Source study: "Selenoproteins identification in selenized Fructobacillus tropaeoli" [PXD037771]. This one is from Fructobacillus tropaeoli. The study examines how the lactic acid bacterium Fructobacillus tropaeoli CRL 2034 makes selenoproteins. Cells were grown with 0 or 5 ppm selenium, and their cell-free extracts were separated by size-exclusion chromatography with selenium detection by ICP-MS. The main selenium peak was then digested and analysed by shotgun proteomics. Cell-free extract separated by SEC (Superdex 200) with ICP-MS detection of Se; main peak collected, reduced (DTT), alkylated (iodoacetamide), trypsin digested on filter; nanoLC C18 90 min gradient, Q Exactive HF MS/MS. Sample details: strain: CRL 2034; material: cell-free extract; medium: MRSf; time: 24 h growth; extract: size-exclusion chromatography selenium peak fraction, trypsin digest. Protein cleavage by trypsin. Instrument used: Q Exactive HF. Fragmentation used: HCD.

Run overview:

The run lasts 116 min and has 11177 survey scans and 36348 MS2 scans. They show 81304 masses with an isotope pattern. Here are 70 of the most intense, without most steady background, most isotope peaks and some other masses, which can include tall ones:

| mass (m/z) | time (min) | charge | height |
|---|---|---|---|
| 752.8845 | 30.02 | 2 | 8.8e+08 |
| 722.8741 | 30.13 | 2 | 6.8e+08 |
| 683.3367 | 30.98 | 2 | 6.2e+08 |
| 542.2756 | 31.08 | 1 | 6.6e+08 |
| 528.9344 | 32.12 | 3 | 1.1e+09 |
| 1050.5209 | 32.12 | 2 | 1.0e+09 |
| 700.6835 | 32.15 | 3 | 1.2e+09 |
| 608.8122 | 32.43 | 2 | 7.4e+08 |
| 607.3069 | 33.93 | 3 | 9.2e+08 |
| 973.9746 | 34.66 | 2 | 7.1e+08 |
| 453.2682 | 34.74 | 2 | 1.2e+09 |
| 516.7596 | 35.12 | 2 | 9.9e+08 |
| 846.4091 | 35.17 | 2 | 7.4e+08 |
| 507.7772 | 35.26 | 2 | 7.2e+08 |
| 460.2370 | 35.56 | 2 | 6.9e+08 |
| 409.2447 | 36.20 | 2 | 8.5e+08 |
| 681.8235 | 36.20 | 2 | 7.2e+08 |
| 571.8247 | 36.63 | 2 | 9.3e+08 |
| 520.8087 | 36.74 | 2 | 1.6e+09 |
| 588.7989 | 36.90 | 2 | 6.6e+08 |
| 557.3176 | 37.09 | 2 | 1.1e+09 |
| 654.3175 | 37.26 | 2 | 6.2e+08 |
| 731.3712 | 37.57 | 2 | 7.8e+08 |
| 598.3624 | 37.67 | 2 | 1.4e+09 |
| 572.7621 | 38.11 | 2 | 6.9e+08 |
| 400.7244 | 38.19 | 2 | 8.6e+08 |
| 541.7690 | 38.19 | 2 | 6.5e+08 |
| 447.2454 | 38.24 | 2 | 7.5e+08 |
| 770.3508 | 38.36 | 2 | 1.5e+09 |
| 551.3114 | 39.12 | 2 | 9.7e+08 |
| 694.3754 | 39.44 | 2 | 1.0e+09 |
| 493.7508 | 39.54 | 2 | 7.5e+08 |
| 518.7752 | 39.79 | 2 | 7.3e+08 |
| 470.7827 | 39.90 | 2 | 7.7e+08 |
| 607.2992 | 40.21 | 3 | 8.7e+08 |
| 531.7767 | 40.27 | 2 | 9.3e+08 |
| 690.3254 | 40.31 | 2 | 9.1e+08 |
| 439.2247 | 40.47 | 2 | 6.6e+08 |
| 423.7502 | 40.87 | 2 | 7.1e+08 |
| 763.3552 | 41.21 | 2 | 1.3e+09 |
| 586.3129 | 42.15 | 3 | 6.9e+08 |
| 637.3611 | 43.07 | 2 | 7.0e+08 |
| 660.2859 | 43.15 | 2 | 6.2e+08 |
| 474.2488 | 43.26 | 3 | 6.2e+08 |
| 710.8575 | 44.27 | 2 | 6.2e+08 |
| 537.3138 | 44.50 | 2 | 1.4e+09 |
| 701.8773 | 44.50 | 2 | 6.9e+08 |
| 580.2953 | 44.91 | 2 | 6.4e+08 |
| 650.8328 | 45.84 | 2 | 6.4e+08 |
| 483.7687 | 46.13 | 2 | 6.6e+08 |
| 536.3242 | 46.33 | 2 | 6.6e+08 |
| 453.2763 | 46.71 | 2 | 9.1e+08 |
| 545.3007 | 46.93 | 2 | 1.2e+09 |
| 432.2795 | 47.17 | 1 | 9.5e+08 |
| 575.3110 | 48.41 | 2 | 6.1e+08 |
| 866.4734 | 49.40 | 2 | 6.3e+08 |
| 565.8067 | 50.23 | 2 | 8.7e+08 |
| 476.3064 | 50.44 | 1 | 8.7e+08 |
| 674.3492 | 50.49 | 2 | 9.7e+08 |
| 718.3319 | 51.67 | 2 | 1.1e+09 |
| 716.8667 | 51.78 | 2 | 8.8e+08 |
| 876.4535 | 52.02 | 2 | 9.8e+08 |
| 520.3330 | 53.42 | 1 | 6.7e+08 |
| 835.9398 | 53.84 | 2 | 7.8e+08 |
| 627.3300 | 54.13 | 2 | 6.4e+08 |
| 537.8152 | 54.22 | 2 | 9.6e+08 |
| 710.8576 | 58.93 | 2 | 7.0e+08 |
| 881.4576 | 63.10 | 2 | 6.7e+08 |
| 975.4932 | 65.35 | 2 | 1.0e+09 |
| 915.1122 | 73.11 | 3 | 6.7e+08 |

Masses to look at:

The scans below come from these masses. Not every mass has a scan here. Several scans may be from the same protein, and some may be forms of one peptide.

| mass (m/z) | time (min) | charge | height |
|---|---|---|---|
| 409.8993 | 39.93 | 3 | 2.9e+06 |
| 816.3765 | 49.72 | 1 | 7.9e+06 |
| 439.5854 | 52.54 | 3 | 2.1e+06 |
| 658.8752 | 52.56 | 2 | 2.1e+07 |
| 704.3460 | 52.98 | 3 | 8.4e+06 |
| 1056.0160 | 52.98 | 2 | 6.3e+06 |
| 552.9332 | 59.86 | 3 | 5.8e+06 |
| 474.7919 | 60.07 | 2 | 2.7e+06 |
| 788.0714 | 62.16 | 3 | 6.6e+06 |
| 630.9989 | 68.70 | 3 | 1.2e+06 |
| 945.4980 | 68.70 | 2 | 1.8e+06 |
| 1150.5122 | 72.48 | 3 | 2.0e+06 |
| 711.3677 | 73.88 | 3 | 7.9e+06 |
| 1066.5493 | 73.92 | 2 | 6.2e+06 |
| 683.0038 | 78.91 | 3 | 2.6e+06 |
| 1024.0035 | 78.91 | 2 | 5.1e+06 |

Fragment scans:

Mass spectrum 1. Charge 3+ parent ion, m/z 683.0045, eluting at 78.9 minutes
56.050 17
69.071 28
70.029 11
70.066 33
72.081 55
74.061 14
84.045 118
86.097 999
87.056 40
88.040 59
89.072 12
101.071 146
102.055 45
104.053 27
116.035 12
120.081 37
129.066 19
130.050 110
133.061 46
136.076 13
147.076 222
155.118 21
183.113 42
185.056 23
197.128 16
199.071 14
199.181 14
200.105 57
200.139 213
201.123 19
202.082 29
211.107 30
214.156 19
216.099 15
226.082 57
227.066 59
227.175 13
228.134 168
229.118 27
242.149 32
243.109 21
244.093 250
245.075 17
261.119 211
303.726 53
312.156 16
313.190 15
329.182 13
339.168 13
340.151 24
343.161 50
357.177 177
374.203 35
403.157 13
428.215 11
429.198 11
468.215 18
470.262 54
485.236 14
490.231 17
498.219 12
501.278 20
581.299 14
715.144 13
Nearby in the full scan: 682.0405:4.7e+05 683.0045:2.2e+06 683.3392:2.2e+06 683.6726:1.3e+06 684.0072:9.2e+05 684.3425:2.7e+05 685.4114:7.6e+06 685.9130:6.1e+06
Proposed peptide: NLDFSADELAQIDQIINQ [90%]
From: L-glyceraldehyde 3-phosphate reductase (FTRO_0012120, A0A3F3H0L1)
Peaks accounted for:
- y1 +Q, 147.076
- y2 +N, 261.119
- y3 +I, 374.203
- b2 +NL, 228.134
- b3 +D, 343.161
- b4 +F, 490.231
- y1-H2O, 129.066
- y1-NH3, 130.050
- y2-H2O, 243.109
- y2-NH3, 244.093
- y3-NH3, 357.177
- y4-NH3, 470.262
- b2-NH3, 211.107
- a1, 87.056
- a2, 200.139
- internal-II-CO, 199.181
- internal-AQ, 200.105
- internal-LD-CO, 201.123
- internal-QI-CO, 214.156
- internal-DE-H2O, 227.066
- internal-II, 227.175
- internal-LD, 229.118
- internal-QI, 242.149
- internal-DE, 245.075
- internal-AQID, 428.215
- internal-ADEL, 429.198
- internal-QIDQ, 485.236
- immonium E-H2O, 84.045
- immonium L/I, 86.097
- immonium D, 88.040
- immonium Q, 101.071
- immonium E, 102.055
- immonium F, 120.081

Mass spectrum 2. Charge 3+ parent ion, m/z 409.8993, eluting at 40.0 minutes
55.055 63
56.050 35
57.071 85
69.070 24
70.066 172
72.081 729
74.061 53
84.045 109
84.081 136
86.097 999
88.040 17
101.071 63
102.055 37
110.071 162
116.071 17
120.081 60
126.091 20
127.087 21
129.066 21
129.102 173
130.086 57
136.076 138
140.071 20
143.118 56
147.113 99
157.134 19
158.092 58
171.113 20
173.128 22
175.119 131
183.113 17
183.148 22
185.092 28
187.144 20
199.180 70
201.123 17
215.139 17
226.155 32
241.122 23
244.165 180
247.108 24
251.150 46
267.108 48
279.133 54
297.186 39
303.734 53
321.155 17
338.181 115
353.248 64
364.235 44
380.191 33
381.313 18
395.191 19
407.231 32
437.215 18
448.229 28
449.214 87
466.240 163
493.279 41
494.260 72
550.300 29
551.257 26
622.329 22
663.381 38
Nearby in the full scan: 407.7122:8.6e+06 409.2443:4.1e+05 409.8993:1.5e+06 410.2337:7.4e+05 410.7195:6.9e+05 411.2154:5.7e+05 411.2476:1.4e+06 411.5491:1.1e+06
Proposed peptide: LLHELGVQYR [99%]
From: Phage antirepressor KilAC domain protein (FTRO_0580030, A0A3F3H2F4)
Peaks accounted for:
- y1 +R, 175.119
- y2 +Y, 338.181
- y3 +Q, 466.240
- y5 +GV, 622.329
- b3 +LLH, 364.235
- b4 +E, 493.279
- b6 +LG, 663.381
- y1-NH3, 158.092
- y2-NH3, 321.155
- y3-H2O, 448.229
- y3-NH3, 449.214
- a2, 199.180
- internal-LG-CO, 143.118
- internal-LG, 171.113
- internal-LH, 251.150
- internal-HE, 267.108
- internal-LHE, 380.191
- internal-HELG, 437.215
- immonium V, 72.081
- immonium E-H2O, 84.045
- immonium L/I, 86.097
- immonium Q, 101.071
- immonium E, 102.055
- immonium H, 110.071
- immonium Y, 136.076

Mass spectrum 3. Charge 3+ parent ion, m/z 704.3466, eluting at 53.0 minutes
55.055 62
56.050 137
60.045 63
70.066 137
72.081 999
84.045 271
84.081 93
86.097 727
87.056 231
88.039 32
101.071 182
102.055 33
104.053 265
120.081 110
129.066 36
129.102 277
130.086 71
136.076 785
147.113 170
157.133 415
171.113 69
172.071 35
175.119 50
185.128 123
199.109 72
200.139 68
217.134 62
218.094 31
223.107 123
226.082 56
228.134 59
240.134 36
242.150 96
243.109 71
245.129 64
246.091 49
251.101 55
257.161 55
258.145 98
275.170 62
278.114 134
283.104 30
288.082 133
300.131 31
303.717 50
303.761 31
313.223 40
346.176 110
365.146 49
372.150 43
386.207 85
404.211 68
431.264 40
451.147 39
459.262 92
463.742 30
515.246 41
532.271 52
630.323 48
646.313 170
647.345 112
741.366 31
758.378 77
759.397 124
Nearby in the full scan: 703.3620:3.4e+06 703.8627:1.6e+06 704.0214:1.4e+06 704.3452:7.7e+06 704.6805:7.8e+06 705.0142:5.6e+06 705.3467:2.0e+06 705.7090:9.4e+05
Proposed peptide: TPFIGNQVSYNMLNQEQK [99%]
From: L-glyceraldehyde 3-phosphate reductase (FTRO_0012120, A0A3F3H0L1)
Peaks accounted for:
- y1 +K, 147.113
- y2 +Q, 275.170
- y3 +E, 404.211
- y4 +Q, 532.271
- y5 +N, 646.313
- y6 +L, 759.397
- y12++, 741.366
- b2 +TP, 199.109
- b3 +F, 346.176
- b4 +I, 459.262
- b6 +GN, 630.323
- b7 +Q, 758.378
- y1-H2O, 129.102
- y1-NH3, 130.086
- y2-H2O, 257.161
- y2-NH3, 258.145
- y3-H2O, 386.207
- y4-NH3, 515.246
- a2, 171.113
- a4, 431.264
- internal-GN, 172.071
- internal-QV-CO, 200.139
- internal-PF-CO, 217.134
- internal-NM-CO, 218.094
- internal-SY-CO, 223.107
- internal-QV, 228.134
- internal-NQ, 243.109
- internal-PF, 245.129
- internal-NM, 246.091
- internal-SY, 251.101
- internal-YN, 278.114
- internal-GNQ, 300.131
- internal-SYN, 365.146
- internal-NQE, 372.150
- immonium S, 60.045
- immonium P, 70.066
- immonium V, 72.081
- immonium E-H2O, 84.045
- immonium K-NH3, 84.081
- immonium L/I, 86.097
- immonium N, 87.056
- immonium Q, 101.071
- immonium E, 102.055
- immonium M, 104.053
- immonium F, 120.081
- immonium Y, 136.076

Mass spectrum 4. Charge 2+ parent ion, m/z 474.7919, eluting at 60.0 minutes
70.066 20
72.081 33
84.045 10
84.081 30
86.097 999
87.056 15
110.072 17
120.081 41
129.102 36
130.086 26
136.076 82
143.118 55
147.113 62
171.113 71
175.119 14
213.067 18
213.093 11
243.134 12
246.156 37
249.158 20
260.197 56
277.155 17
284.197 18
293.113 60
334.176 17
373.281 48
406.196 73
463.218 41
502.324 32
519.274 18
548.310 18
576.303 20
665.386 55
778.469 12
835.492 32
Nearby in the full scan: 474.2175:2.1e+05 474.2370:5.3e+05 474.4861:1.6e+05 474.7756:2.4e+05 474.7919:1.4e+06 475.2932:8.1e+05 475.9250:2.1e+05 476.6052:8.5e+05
Proposed peptide: LGLYELLK [99%]
From: Phage antirepressor KilAC domain protein (FTRO_0580030, A0A3F3H2F4)
Peaks accounted for:
- y1 +K, 147.113
- y2 +L, 260.197
- y3 +L, 373.281
- y4 +E, 502.324
- y5 +Y, 665.386
- y6 +L, 778.469
- y7 +G, 835.492
- b2 +LG, 171.113
- b3 +L, 284.197
- b5 +YE, 576.303
- y1-H2O, 129.102
- y1-NH3, 130.086
- a2, 143.118
- a5, 548.310
- internal-EL, 243.134
- internal-LY-CO, 249.158
- internal-LY, 277.155
- internal-YE, 293.113
- internal-GLY, 334.176
- internal-LYE, 406.196
- internal-GLYE, 463.218
- immonium E-H2O, 84.045
- immonium K-NH3, 84.081
- immonium L/I, 86.097
- immonium Y, 136.076

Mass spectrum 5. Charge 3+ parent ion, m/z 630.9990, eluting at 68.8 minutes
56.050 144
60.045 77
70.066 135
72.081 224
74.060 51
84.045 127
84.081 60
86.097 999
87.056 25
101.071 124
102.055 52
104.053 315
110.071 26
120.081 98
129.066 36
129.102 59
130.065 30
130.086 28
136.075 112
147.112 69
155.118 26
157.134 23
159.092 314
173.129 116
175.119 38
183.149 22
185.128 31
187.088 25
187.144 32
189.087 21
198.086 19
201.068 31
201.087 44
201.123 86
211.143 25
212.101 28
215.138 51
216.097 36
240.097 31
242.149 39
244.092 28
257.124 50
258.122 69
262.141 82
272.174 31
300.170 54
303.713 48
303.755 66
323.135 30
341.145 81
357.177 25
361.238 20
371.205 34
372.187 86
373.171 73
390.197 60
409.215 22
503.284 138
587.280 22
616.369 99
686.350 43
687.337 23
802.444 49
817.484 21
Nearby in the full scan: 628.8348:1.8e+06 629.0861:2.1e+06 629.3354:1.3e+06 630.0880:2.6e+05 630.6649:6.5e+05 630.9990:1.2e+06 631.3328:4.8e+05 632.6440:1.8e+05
Proposed peptide: QQTLSQMSLAWLLQDK isolated at M+1 [99%]
From: L-glyceraldehyde 3-phosphate reductase (FTRO_0012120, A0A3F3H0L1)
Peaks accounted for:
- y1 +K, 147.112
- y1++, 74.060
- y2 +D, 262.141
- y3 +Q, 390.197
- y4 +L, 503.284
- y5 +L, 616.369
- y6 +W, 802.444
- b2 +QQ, 257.124
- b6, 686.350
- y1-H2O, 129.102
- y1-NH3, 130.086
- y3-H2O, 372.187
- y3-NH3, 373.171
- y3-NH3++, 187.088
- y5-NH3++, 300.170
- b2-NH3, 240.097
- b3-NH3, 341.145
- a1, 101.071
- internal-LA-CO, 157.134
- internal-LS-CO, 173.129
- internal-LA, 185.128
- internal-TL-CO, 187.144
- internal-LS, 201.123
- internal-TL, 215.138
- internal-SQ, 216.097
- internal-LQ, 242.149
- internal-QD, 244.092
- internal-AW, 258.122
- internal-LQD, 357.177
- immonium S, 60.045
- immonium Q-NH3, 84.045
- immonium K-NH3, 84.081
- immonium L/I, 86.097
- immonium M, 104.053
- immonium W, 159.092

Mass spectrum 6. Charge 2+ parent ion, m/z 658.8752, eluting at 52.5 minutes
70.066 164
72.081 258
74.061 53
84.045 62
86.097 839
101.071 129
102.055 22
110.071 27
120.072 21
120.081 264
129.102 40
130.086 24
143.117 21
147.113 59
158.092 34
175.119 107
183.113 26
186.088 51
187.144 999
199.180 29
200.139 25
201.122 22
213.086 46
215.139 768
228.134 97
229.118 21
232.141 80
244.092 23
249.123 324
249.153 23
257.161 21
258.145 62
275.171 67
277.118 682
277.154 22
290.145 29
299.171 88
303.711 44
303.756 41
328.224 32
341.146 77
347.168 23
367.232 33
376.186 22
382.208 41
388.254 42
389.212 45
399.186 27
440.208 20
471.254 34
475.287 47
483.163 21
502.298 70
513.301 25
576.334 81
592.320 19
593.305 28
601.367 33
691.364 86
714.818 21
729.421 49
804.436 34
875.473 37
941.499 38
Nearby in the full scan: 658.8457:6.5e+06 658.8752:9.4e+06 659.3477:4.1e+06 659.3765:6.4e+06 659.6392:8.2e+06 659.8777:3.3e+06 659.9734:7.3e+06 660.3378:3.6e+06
Proposed peptide: TLINALDTSLQK [99%]
From: L-glyceraldehyde 3-phosphate reductase (FTRO_0012120, A0A3F3H0L1) (or a close relative)
Peaks accounted for:
- y1 +K, 147.113
- y2 +Q, 275.171
- y3 +L, 388.254
- y4 +S, 475.287
- y5 +T, 576.334
- y6 +D, 691.364
- y7 +L, 804.436
- y8 +A, 875.473
- b2 +TL, 215.139
- b3 +I, 328.224
- b5 +NA, 513.301
- y1-H2O, 129.102
- y1-NH3, 130.086
- y2-H2O, 257.161
- y2-NH3, 258.145
- a1, 74.061
- a2, 187.144
- internal-NA-CO, 158.092
- internal-SL-H2O, 183.113
- internal-NA, 186.088
- internal-IN-CO, 200.139
- internal-SL, 201.122
- internal-IN, 228.134
- internal-LD, 229.118
- internal-INA, 299.171
- immonium Q-NH3, 84.045
- immonium L/I, 86.097
- immonium Q, 101.071

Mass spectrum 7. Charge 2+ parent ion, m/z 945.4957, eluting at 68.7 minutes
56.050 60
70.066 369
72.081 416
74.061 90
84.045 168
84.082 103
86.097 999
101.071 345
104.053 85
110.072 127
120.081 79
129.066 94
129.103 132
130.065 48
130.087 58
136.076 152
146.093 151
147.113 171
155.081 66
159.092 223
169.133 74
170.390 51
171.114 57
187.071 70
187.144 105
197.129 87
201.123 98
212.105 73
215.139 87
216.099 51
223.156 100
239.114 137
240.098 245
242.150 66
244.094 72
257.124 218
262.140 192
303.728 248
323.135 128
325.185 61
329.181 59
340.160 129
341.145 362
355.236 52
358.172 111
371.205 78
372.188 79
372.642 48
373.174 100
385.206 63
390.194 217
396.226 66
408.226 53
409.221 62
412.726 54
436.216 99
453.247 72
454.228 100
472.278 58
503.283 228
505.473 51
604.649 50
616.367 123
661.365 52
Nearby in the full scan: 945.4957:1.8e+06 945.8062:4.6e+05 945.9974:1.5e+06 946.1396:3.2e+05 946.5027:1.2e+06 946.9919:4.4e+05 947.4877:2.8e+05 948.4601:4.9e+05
Proposed peptide: QQTLSQMSLAWLLQDK [90%]
From: L-glyceraldehyde 3-phosphate reductase (FTRO_0012120, A0A3F3H0L1)
Peaks accounted for:
- y1 +K, 147.113
- y2 +D, 262.140
- y3 +Q, 390.194
- y4 +L, 503.283
- y5 +L, 616.367
- b2 +QQ, 257.124
- b3 +T, 358.172
- y1-H2O, 129.103
- y1-NH3, 130.087
- y3-H2O, 372.188
- y3-NH3, 373.174
- b2-H2O, 239.114
- b2-NH3, 240.098
- b3-H2O, 340.160
- b3-NH3, 341.145
- b4-H2O, 453.247
- b4-NH3, 454.228
- a1, 101.071
- internal-TL-CO, 187.144
- internal-TL-H2O, 197.129
- internal-LS, 201.123
- internal-TL, 215.139
- internal-SQ, 216.099
- internal-LQ, 242.150
- internal-QD, 244.094
- internal-LSQ, 329.181
- internal-LLQ, 355.236
- internal-LAW, 371.205
- immonium T, 74.061
- immonium Q-NH3, 84.045
- immonium K-NH3, 84.082
- immonium L/I, 86.097
- immonium M, 104.053
- immonium W, 159.092

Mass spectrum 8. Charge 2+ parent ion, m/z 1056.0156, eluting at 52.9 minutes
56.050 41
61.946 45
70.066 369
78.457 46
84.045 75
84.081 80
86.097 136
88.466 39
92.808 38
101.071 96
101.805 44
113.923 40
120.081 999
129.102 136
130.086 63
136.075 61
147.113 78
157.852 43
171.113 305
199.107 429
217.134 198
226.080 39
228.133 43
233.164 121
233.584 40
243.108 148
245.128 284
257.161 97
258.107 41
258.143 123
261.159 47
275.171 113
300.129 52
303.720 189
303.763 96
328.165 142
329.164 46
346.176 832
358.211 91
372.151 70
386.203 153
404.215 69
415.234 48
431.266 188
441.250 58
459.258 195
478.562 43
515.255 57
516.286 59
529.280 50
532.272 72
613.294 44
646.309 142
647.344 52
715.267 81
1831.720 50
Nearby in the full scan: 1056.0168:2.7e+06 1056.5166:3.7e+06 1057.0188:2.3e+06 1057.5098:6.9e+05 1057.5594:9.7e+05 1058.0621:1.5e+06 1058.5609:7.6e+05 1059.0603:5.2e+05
The same neutral mass as scan 3, in a different charge state and at about the same time. Shared peaks include that scan's b2, b3, b4, y1, y2, y3, y4 and y5.
Proposed peptide: TPFIGNQVSYNMLNQEQK [99%]
From: L-glyceraldehyde 3-phosphate reductase (FTRO_0012120, A0A3F3H0L1)
Peaks accounted for:
- y1 +K, 147.113
- y2 +Q, 275.171
- y3 +E, 404.215
- y4 +Q, 532.272
- y5 +N, 646.309
- b2 +TP, 199.107
- b3 +F, 346.176
- b4 +I, 459.258
- b5 +G, 516.286
- y1-H2O, 129.102
- y1-NH3, 130.086
- y2-H2O, 257.161
- y2-NH3, 258.143
- y3-H2O, 386.203
- y4-NH3, 515.255
- b3-H2O, 328.165
- b4-H2O, 441.250
- b6-NH3, 613.294
- a2, 171.113
- a4, 431.266
- internal-PF-CO, 217.134
- internal-QV, 228.133
- internal-FI-CO, 233.164
- internal-NQ, 243.108
- internal-PF, 245.128
- internal-QE, 258.107
- internal-FI, 261.159
- internal-GNQ, 300.129
- internal-PFI, 358.211
- internal-NQE, 372.151
- internal-PFIG, 415.234
- internal-PFIGN, 529.280
- immonium P, 70.066
- immonium E-H2O, 84.045
- immonium K-NH3, 84.081
- immonium L/I, 86.097
- immonium Q, 101.071
- immonium F, 120.081
- immonium Y, 136.075

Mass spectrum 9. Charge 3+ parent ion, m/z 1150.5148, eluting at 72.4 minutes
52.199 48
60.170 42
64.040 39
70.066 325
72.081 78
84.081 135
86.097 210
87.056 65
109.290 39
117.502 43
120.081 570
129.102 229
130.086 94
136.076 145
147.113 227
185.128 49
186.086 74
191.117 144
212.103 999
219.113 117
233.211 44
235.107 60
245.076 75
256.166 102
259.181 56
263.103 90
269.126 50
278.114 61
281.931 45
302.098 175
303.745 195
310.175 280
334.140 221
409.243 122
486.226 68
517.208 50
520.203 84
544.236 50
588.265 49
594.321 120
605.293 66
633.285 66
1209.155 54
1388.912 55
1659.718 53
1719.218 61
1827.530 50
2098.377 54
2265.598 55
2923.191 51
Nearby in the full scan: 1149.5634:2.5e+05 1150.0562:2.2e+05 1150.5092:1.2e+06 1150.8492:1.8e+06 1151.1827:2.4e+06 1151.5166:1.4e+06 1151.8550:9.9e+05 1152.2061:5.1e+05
Proposed peptide: AFDEGIFSFDNAFNYGPNNGTAEETFGQVYK [90%]
From: L-glyceraldehyde 3-phosphate reductase (FTRO_0012120, A0A3F3H0L1)
Peaks accounted for:
- y1 +K, 147.113
- y2 +Y, 310.175
- y3 +V, 409.243
- y5 +GQ, 594.321
- b2 +AF, 219.113
- b3 +D, 334.140
- b5 +EG, 520.203
- b6 +I, 633.285
- y1-H2O, 129.102
- y1-NH3, 130.086
- a2, 191.117
- a6, 605.293
- internal-NA, 186.086
- internal-PN, 212.103
- internal-FS, 235.107
- internal-DE, 245.076
- internal-FD, 263.103
- internal-GPN, 269.126
- internal-NY, 278.114
- internal-DEG, 302.098
- immonium P, 70.066
- immonium V, 72.081
- immonium K-NH3, 84.081
- immonium L/I, 86.097
- immonium N, 87.056
- immonium F, 120.081
- immonium Y, 136.076

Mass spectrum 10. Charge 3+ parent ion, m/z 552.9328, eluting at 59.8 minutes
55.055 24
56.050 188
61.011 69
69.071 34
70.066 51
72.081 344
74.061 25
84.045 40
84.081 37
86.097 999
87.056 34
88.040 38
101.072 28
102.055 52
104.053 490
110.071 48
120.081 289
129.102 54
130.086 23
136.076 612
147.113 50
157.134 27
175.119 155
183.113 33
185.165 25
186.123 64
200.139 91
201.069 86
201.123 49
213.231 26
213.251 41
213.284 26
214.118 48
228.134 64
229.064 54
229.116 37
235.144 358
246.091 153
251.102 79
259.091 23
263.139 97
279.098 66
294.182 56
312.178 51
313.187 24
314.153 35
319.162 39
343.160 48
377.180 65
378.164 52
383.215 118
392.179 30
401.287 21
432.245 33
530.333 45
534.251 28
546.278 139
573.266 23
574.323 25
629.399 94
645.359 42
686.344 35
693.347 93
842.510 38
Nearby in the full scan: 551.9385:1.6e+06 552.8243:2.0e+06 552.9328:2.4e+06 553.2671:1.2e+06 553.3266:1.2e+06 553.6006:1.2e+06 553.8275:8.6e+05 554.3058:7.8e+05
Proposed peptide: MNLDYVDIFYAHR [99%]
From: L-glyceraldehyde 3-phosphate reductase (FTRO_0012120, A0A3F3H0L1)
Peaks accounted for:
- y1 +R, 175.119
- y2 +H, 312.178
- y3 +A, 383.215
- y4 +Y, 546.278
- y5 +F, 693.347
- b2 +MN, 246.091
- b2-NH3, 229.064
- internal-NL-CO, 200.139
- internal-LD-CO, 201.123
- internal-NL, 228.134
- internal-LD, 229.116
- internal-YV-CO, 235.144
- internal-DY-CO, 251.102
- internal-YV, 263.139
- internal-DY, 279.098
- internal-NLD, 343.160
- internal-DYV, 378.164
- internal-LDY, 392.179
- immonium V, 72.081
- immonium L/I, 86.097
- immonium N, 87.056
- immonium D, 88.040
- immonium M, 104.053
- immonium H, 110.071
- immonium F, 120.081
- immonium Y, 136.076
Further peaks fit a co-eluting peptide: DKGASNILVLAAAIGDK [z=3] - y1 147.113, y3 319.162, y4 432.245, b6 573.266, y6 574.323, y7 645.359, b7 686.344

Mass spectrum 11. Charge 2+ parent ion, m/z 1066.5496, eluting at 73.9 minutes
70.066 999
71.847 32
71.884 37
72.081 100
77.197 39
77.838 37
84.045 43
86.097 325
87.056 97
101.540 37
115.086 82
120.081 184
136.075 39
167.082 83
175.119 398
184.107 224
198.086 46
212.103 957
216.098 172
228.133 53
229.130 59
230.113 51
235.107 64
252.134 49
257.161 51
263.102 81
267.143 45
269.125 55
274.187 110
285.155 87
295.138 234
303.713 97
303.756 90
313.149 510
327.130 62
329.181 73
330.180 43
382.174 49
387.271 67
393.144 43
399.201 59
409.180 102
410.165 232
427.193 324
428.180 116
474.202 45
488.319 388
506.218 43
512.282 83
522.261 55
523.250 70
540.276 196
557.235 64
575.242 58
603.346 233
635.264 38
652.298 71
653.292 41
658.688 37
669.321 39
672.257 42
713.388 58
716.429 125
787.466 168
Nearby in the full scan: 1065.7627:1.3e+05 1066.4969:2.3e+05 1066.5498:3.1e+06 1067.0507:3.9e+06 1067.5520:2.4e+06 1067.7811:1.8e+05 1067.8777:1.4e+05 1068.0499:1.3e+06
Proposed peptide: FDPNTNLEETALALDTLVR [99%]
From: L-glyceraldehyde 3-phosphate reductase (FTRO_0012120, A0A3F3H0L1)
Peaks accounted for:
- y1 +R, 175.119
- y2 +V, 274.187
- y3 +L, 387.271
- y4 +T, 488.319
- y5 +D, 603.346
- y6 +L, 716.429
- y7 +A, 787.466
- b2 +FD, 263.102
- b4 +PN, 474.202
- b5 +T, 575.242
- y2-NH3, 257.161
- b5-H2O, 557.235
- b6-NH3, 672.257
- a2, 235.107
- internal-PN-CO, 184.107
- internal-NT-H2O, 198.086
- internal-PN, 212.103
- internal-NT, 216.098
- internal-NL, 228.133
- internal-PNT-H2O, 295.138
- internal-PNT, 313.149
- internal-DPN, 327.130
- internal-TNL, 329.181
- internal-PNTN, 427.193
- internal-DPNT, 428.180
- internal-PNTNL, 540.276
- internal-PNTNLE, 669.321
- immonium P, 70.066
- immonium V, 72.081
- immonium E-H2O, 84.045
- immonium L/I, 86.097
- immonium N, 87.056
- immonium F, 120.081

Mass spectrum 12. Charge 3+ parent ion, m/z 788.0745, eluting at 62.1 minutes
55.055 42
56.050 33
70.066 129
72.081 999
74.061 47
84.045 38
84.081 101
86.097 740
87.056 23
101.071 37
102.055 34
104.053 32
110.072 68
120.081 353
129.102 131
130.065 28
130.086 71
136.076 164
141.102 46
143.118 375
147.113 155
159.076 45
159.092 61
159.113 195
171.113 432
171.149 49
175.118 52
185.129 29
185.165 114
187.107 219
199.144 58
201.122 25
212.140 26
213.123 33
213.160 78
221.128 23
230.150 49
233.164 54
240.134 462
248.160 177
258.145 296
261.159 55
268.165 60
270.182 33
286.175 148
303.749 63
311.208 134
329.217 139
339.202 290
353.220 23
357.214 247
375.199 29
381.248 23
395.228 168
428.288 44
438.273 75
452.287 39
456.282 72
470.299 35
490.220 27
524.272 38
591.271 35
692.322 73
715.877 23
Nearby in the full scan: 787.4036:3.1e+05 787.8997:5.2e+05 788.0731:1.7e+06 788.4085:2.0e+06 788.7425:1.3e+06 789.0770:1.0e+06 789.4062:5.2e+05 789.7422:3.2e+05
Proposed peptide: VASVVIGTSSVDHLMDNLEFTK [90%]
From: L-glyceraldehyde 3-phosphate reductase (FTRO_0012120, A0A3F3H0L1)
Peaks accounted for:
- y1 +K, 147.113
- y1++, 74.061
- y2 +T, 248.160
- y3 +F, 395.228
- y4 +E, 524.272
- b2 +VA, 171.113
- b3 +S, 258.145
- b4 +V, 357.214
- b5 +V, 456.282
- y1-H2O, 129.102
- y1-NH3, 130.086
- b3-H2O, 240.134
- b4-H2O, 339.202
- b5-H2O, 438.273
- a2, 143.118
- a3, 230.150
- a4, 329.217
- a5, 428.288
- internal-AS, 159.076
- internal-SV-CO, 159.113
- internal-VV-CO, 171.149
- internal-VI-CO, 185.165
- internal-SV, 187.107
- internal-VV, 199.144
- internal-VI, 213.160
- internal-SVV-H2O, 268.165
- internal-VIG, 270.182
- internal-SVV, 286.175
- immonium V, 72.081
- immonium E-H2O, 84.045
- immonium K-NH3, 84.081
- immonium L/I, 86.097
- immonium N, 87.056
- immonium E, 102.055
- immonium M, 104.053
- immonium H, 110.072
- immonium F, 120.081

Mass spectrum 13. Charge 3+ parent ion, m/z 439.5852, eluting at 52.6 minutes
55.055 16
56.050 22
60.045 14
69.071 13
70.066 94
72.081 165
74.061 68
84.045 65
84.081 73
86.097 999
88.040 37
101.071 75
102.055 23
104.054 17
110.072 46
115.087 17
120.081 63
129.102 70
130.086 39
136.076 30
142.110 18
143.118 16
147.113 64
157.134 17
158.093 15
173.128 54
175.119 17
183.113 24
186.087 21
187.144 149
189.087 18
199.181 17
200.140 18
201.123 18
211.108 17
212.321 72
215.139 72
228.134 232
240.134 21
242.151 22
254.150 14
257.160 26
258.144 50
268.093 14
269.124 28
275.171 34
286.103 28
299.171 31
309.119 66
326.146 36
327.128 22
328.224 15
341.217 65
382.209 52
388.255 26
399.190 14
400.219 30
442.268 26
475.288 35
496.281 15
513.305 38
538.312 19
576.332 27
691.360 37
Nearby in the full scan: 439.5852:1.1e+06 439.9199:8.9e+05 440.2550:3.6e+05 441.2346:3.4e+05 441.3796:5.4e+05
Same neutral mass as scan 6, at another charge and at about the same time. Shared peaks include that scan's b3, b5, y1, y2, y3, y4, y5 and y6.
Proposed peptide: TLINALDTSLQK [99%]
From: L-glyceraldehyde 3-phosphate reductase (FTRO_0012120, A0A3F3H0L1) (or a close relative)
Peaks accounted for:
- y1 +K, 147.113
- y1++, 74.061
- y2 +Q, 275.171
- y3 +L, 388.255
- y4 +S, 475.288
- y5 +T, 576.332
- y6 +D, 691.360
- b2 +TL, 215.139
- b3 +I, 328.224
- b4 +N, 442.268
- b5 +A, 513.305
- y1-H2O, 129.102
- y1-NH3, 130.086
- y2-H2O, 257.160
- y2-NH3, 258.144
- b5-NH3, 496.281
- a2, 187.144
- internal-NA-CO, 158.093
- internal-SL-CO, 173.128
- internal-SL-H2O, 183.113
- internal-NA, 186.087
- internal-TS, 189.087
- internal-IN-CO, 200.140
- internal-SL, 201.123
- internal-IN, 228.134
- internal-LQ, 242.151
- internal-INA, 299.171
- internal-LIN, 341.217
- immonium S, 60.045
- immonium Q-NH3, 84.045
- immonium K-NH3, 84.081
- immonium L/I, 86.097
- immonium D, 88.040
- immonium Q, 101.071

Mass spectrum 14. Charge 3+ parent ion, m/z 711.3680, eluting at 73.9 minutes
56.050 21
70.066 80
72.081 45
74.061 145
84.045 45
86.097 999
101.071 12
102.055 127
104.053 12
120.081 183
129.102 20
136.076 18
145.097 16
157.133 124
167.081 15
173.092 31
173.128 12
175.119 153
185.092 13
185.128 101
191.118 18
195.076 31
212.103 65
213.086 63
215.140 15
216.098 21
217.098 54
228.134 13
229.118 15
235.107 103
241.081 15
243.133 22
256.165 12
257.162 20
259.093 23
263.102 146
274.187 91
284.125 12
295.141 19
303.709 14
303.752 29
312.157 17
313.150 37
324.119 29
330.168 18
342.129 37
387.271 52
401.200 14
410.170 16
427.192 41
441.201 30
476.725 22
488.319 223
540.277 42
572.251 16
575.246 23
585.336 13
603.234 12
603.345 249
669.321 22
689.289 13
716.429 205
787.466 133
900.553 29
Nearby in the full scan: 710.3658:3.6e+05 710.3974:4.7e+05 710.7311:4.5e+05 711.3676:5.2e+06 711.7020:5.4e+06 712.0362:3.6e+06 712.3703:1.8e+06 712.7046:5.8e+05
Same neutral mass as scan 11, at another charge and at about the same time. The peaks in common include that scan's b5, y1, y2, y3, y4, y5, y6 and y7.
Proposed peptide: FDPNTNLEETALALDTLVR [99%]
From: L-glyceraldehyde 3-phosphate reductase (FTRO_0012120, A0A3F3H0L1)
Peaks accounted for:
- y1 +R, 175.119
- y2 +V, 274.187
- y3 +L, 387.271
- y4 +T, 488.319
- y5 +D, 603.345
- y6 +L, 716.429
- y7 +A, 787.466
- y8 +L, 900.553
- b2 +FD, 263.102
- b5 +PNT, 575.246
- b6 +N, 689.289
- y2-NH3, 257.162
- y5-H2O, 585.336
- a2, 235.107
- internal-TA-CO, 145.097
- internal-AL-CO, 157.133
- internal-TA, 173.092
- internal-DP-CO, 185.092
- internal-AL, 185.128
- internal-PN, 212.103
- internal-DP, 213.086
- internal-TL, 215.140
- internal-NT, 216.098
- internal-NL, 228.134
- internal-LD, 229.118
- internal-EE-H2O, 241.081
- internal-LE, 243.133
- internal-ALA, 256.165
- internal-EE, 259.093
- internal-PNT-H2O, 295.141
- internal-LDT-H2O, 312.157
- internal-PNT, 313.150
- internal-LDT, 330.168
- internal-ALDT, 401.200
- internal-PNTN, 427.192
- internal-PNTNL, 540.277
- internal-PNTNLE, 669.321
- immonium P, 70.066
- immonium V, 72.081
- immonium T, 74.061
- immonium E-H2O, 84.045
- immonium L/I, 86.097
- immonium E, 102.055
- immonium F, 120.081

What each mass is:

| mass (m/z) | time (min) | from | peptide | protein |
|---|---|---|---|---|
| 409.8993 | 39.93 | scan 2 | LLHELGVQYR | Phage antirepressor KilAC domain protein (A0A3F3H2F4) |
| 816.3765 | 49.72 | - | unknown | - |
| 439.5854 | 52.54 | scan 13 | TLINALDTSLQK | L-glyceraldehyde 3-phosphate reductase (A0A3F3H0L1) (or a close relative) |
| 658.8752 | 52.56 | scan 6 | TLINALDTSLQK | L-glyceraldehyde 3-phosphate reductase (A0A3F3H0L1) (or a close relative) |
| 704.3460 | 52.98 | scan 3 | TPFIGNQVSYNMLNQEQK | L-glyceraldehyde 3-phosphate reductase (A0A3F3H0L1) |
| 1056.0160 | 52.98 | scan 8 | TPFIGNQVSYNMLNQEQK | L-glyceraldehyde 3-phosphate reductase (A0A3F3H0L1) |
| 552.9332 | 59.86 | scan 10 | MNLDYVDIFYAHR | L-glyceraldehyde 3-phosphate reductase (A0A3F3H0L1) |
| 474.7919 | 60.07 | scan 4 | LGLYELLK | Phage antirepressor KilAC domain protein (A0A3F3H2F4) |
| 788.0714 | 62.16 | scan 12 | VASVVIGTSSVDHLMDNLEFTK | L-glyceraldehyde 3-phosphate reductase (A0A3F3H0L1) |
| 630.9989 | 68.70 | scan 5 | QQTLSQMSLAWLLQDK isolated at M+1 | L-glyceraldehyde 3-phosphate reductase (A0A3F3H0L1) |
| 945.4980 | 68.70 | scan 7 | QQTLSQMSLAWLLQDK | L-glyceraldehyde 3-phosphate reductase (A0A3F3H0L1) |
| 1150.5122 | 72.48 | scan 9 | AFDEGIFSFDNAFNYGPNNGTAEETFGQVYK | L-glyceraldehyde 3-phosphate reductase (A0A3F3H0L1) |
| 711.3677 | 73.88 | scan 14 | FDPNTNLEETALALDTLVR | L-glyceraldehyde 3-phosphate reductase (A0A3F3H0L1) |
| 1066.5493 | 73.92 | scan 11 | FDPNTNLEETALALDTLVR | L-glyceraldehyde 3-phosphate reductase (A0A3F3H0L1) |
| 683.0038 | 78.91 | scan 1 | NLDFSADELAQIDQIINQ | L-glyceraldehyde 3-phosphate reductase (A0A3F3H0L1) |
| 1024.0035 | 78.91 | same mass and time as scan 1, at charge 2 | NLDFSADELAQIDQIINQ | L-glyceraldehyde 3-phosphate reductase (A0A3F3H0L1) |

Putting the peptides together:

- Scans 1, 3, 5, 6, 7, 8, 9, 10, 11, 12, 13 and 14: 8 peptides of L-glyceraldehyde 3-phosphate reductase (FTRO_0012120, A0A3F3H0L1). These scans cover residues 52-82, 115-158, 187-204, 274-289 and 291-330 of its 330 residues. 1 of the peptides could also come from a close relative.
- Scans 2 and 4: 2 peptides of Phage antirepressor KilAC domain protein (FTRO_0580030, A0A3F3H2F4). These scans cover residues 66-75 and 120-127 of its 141 residues.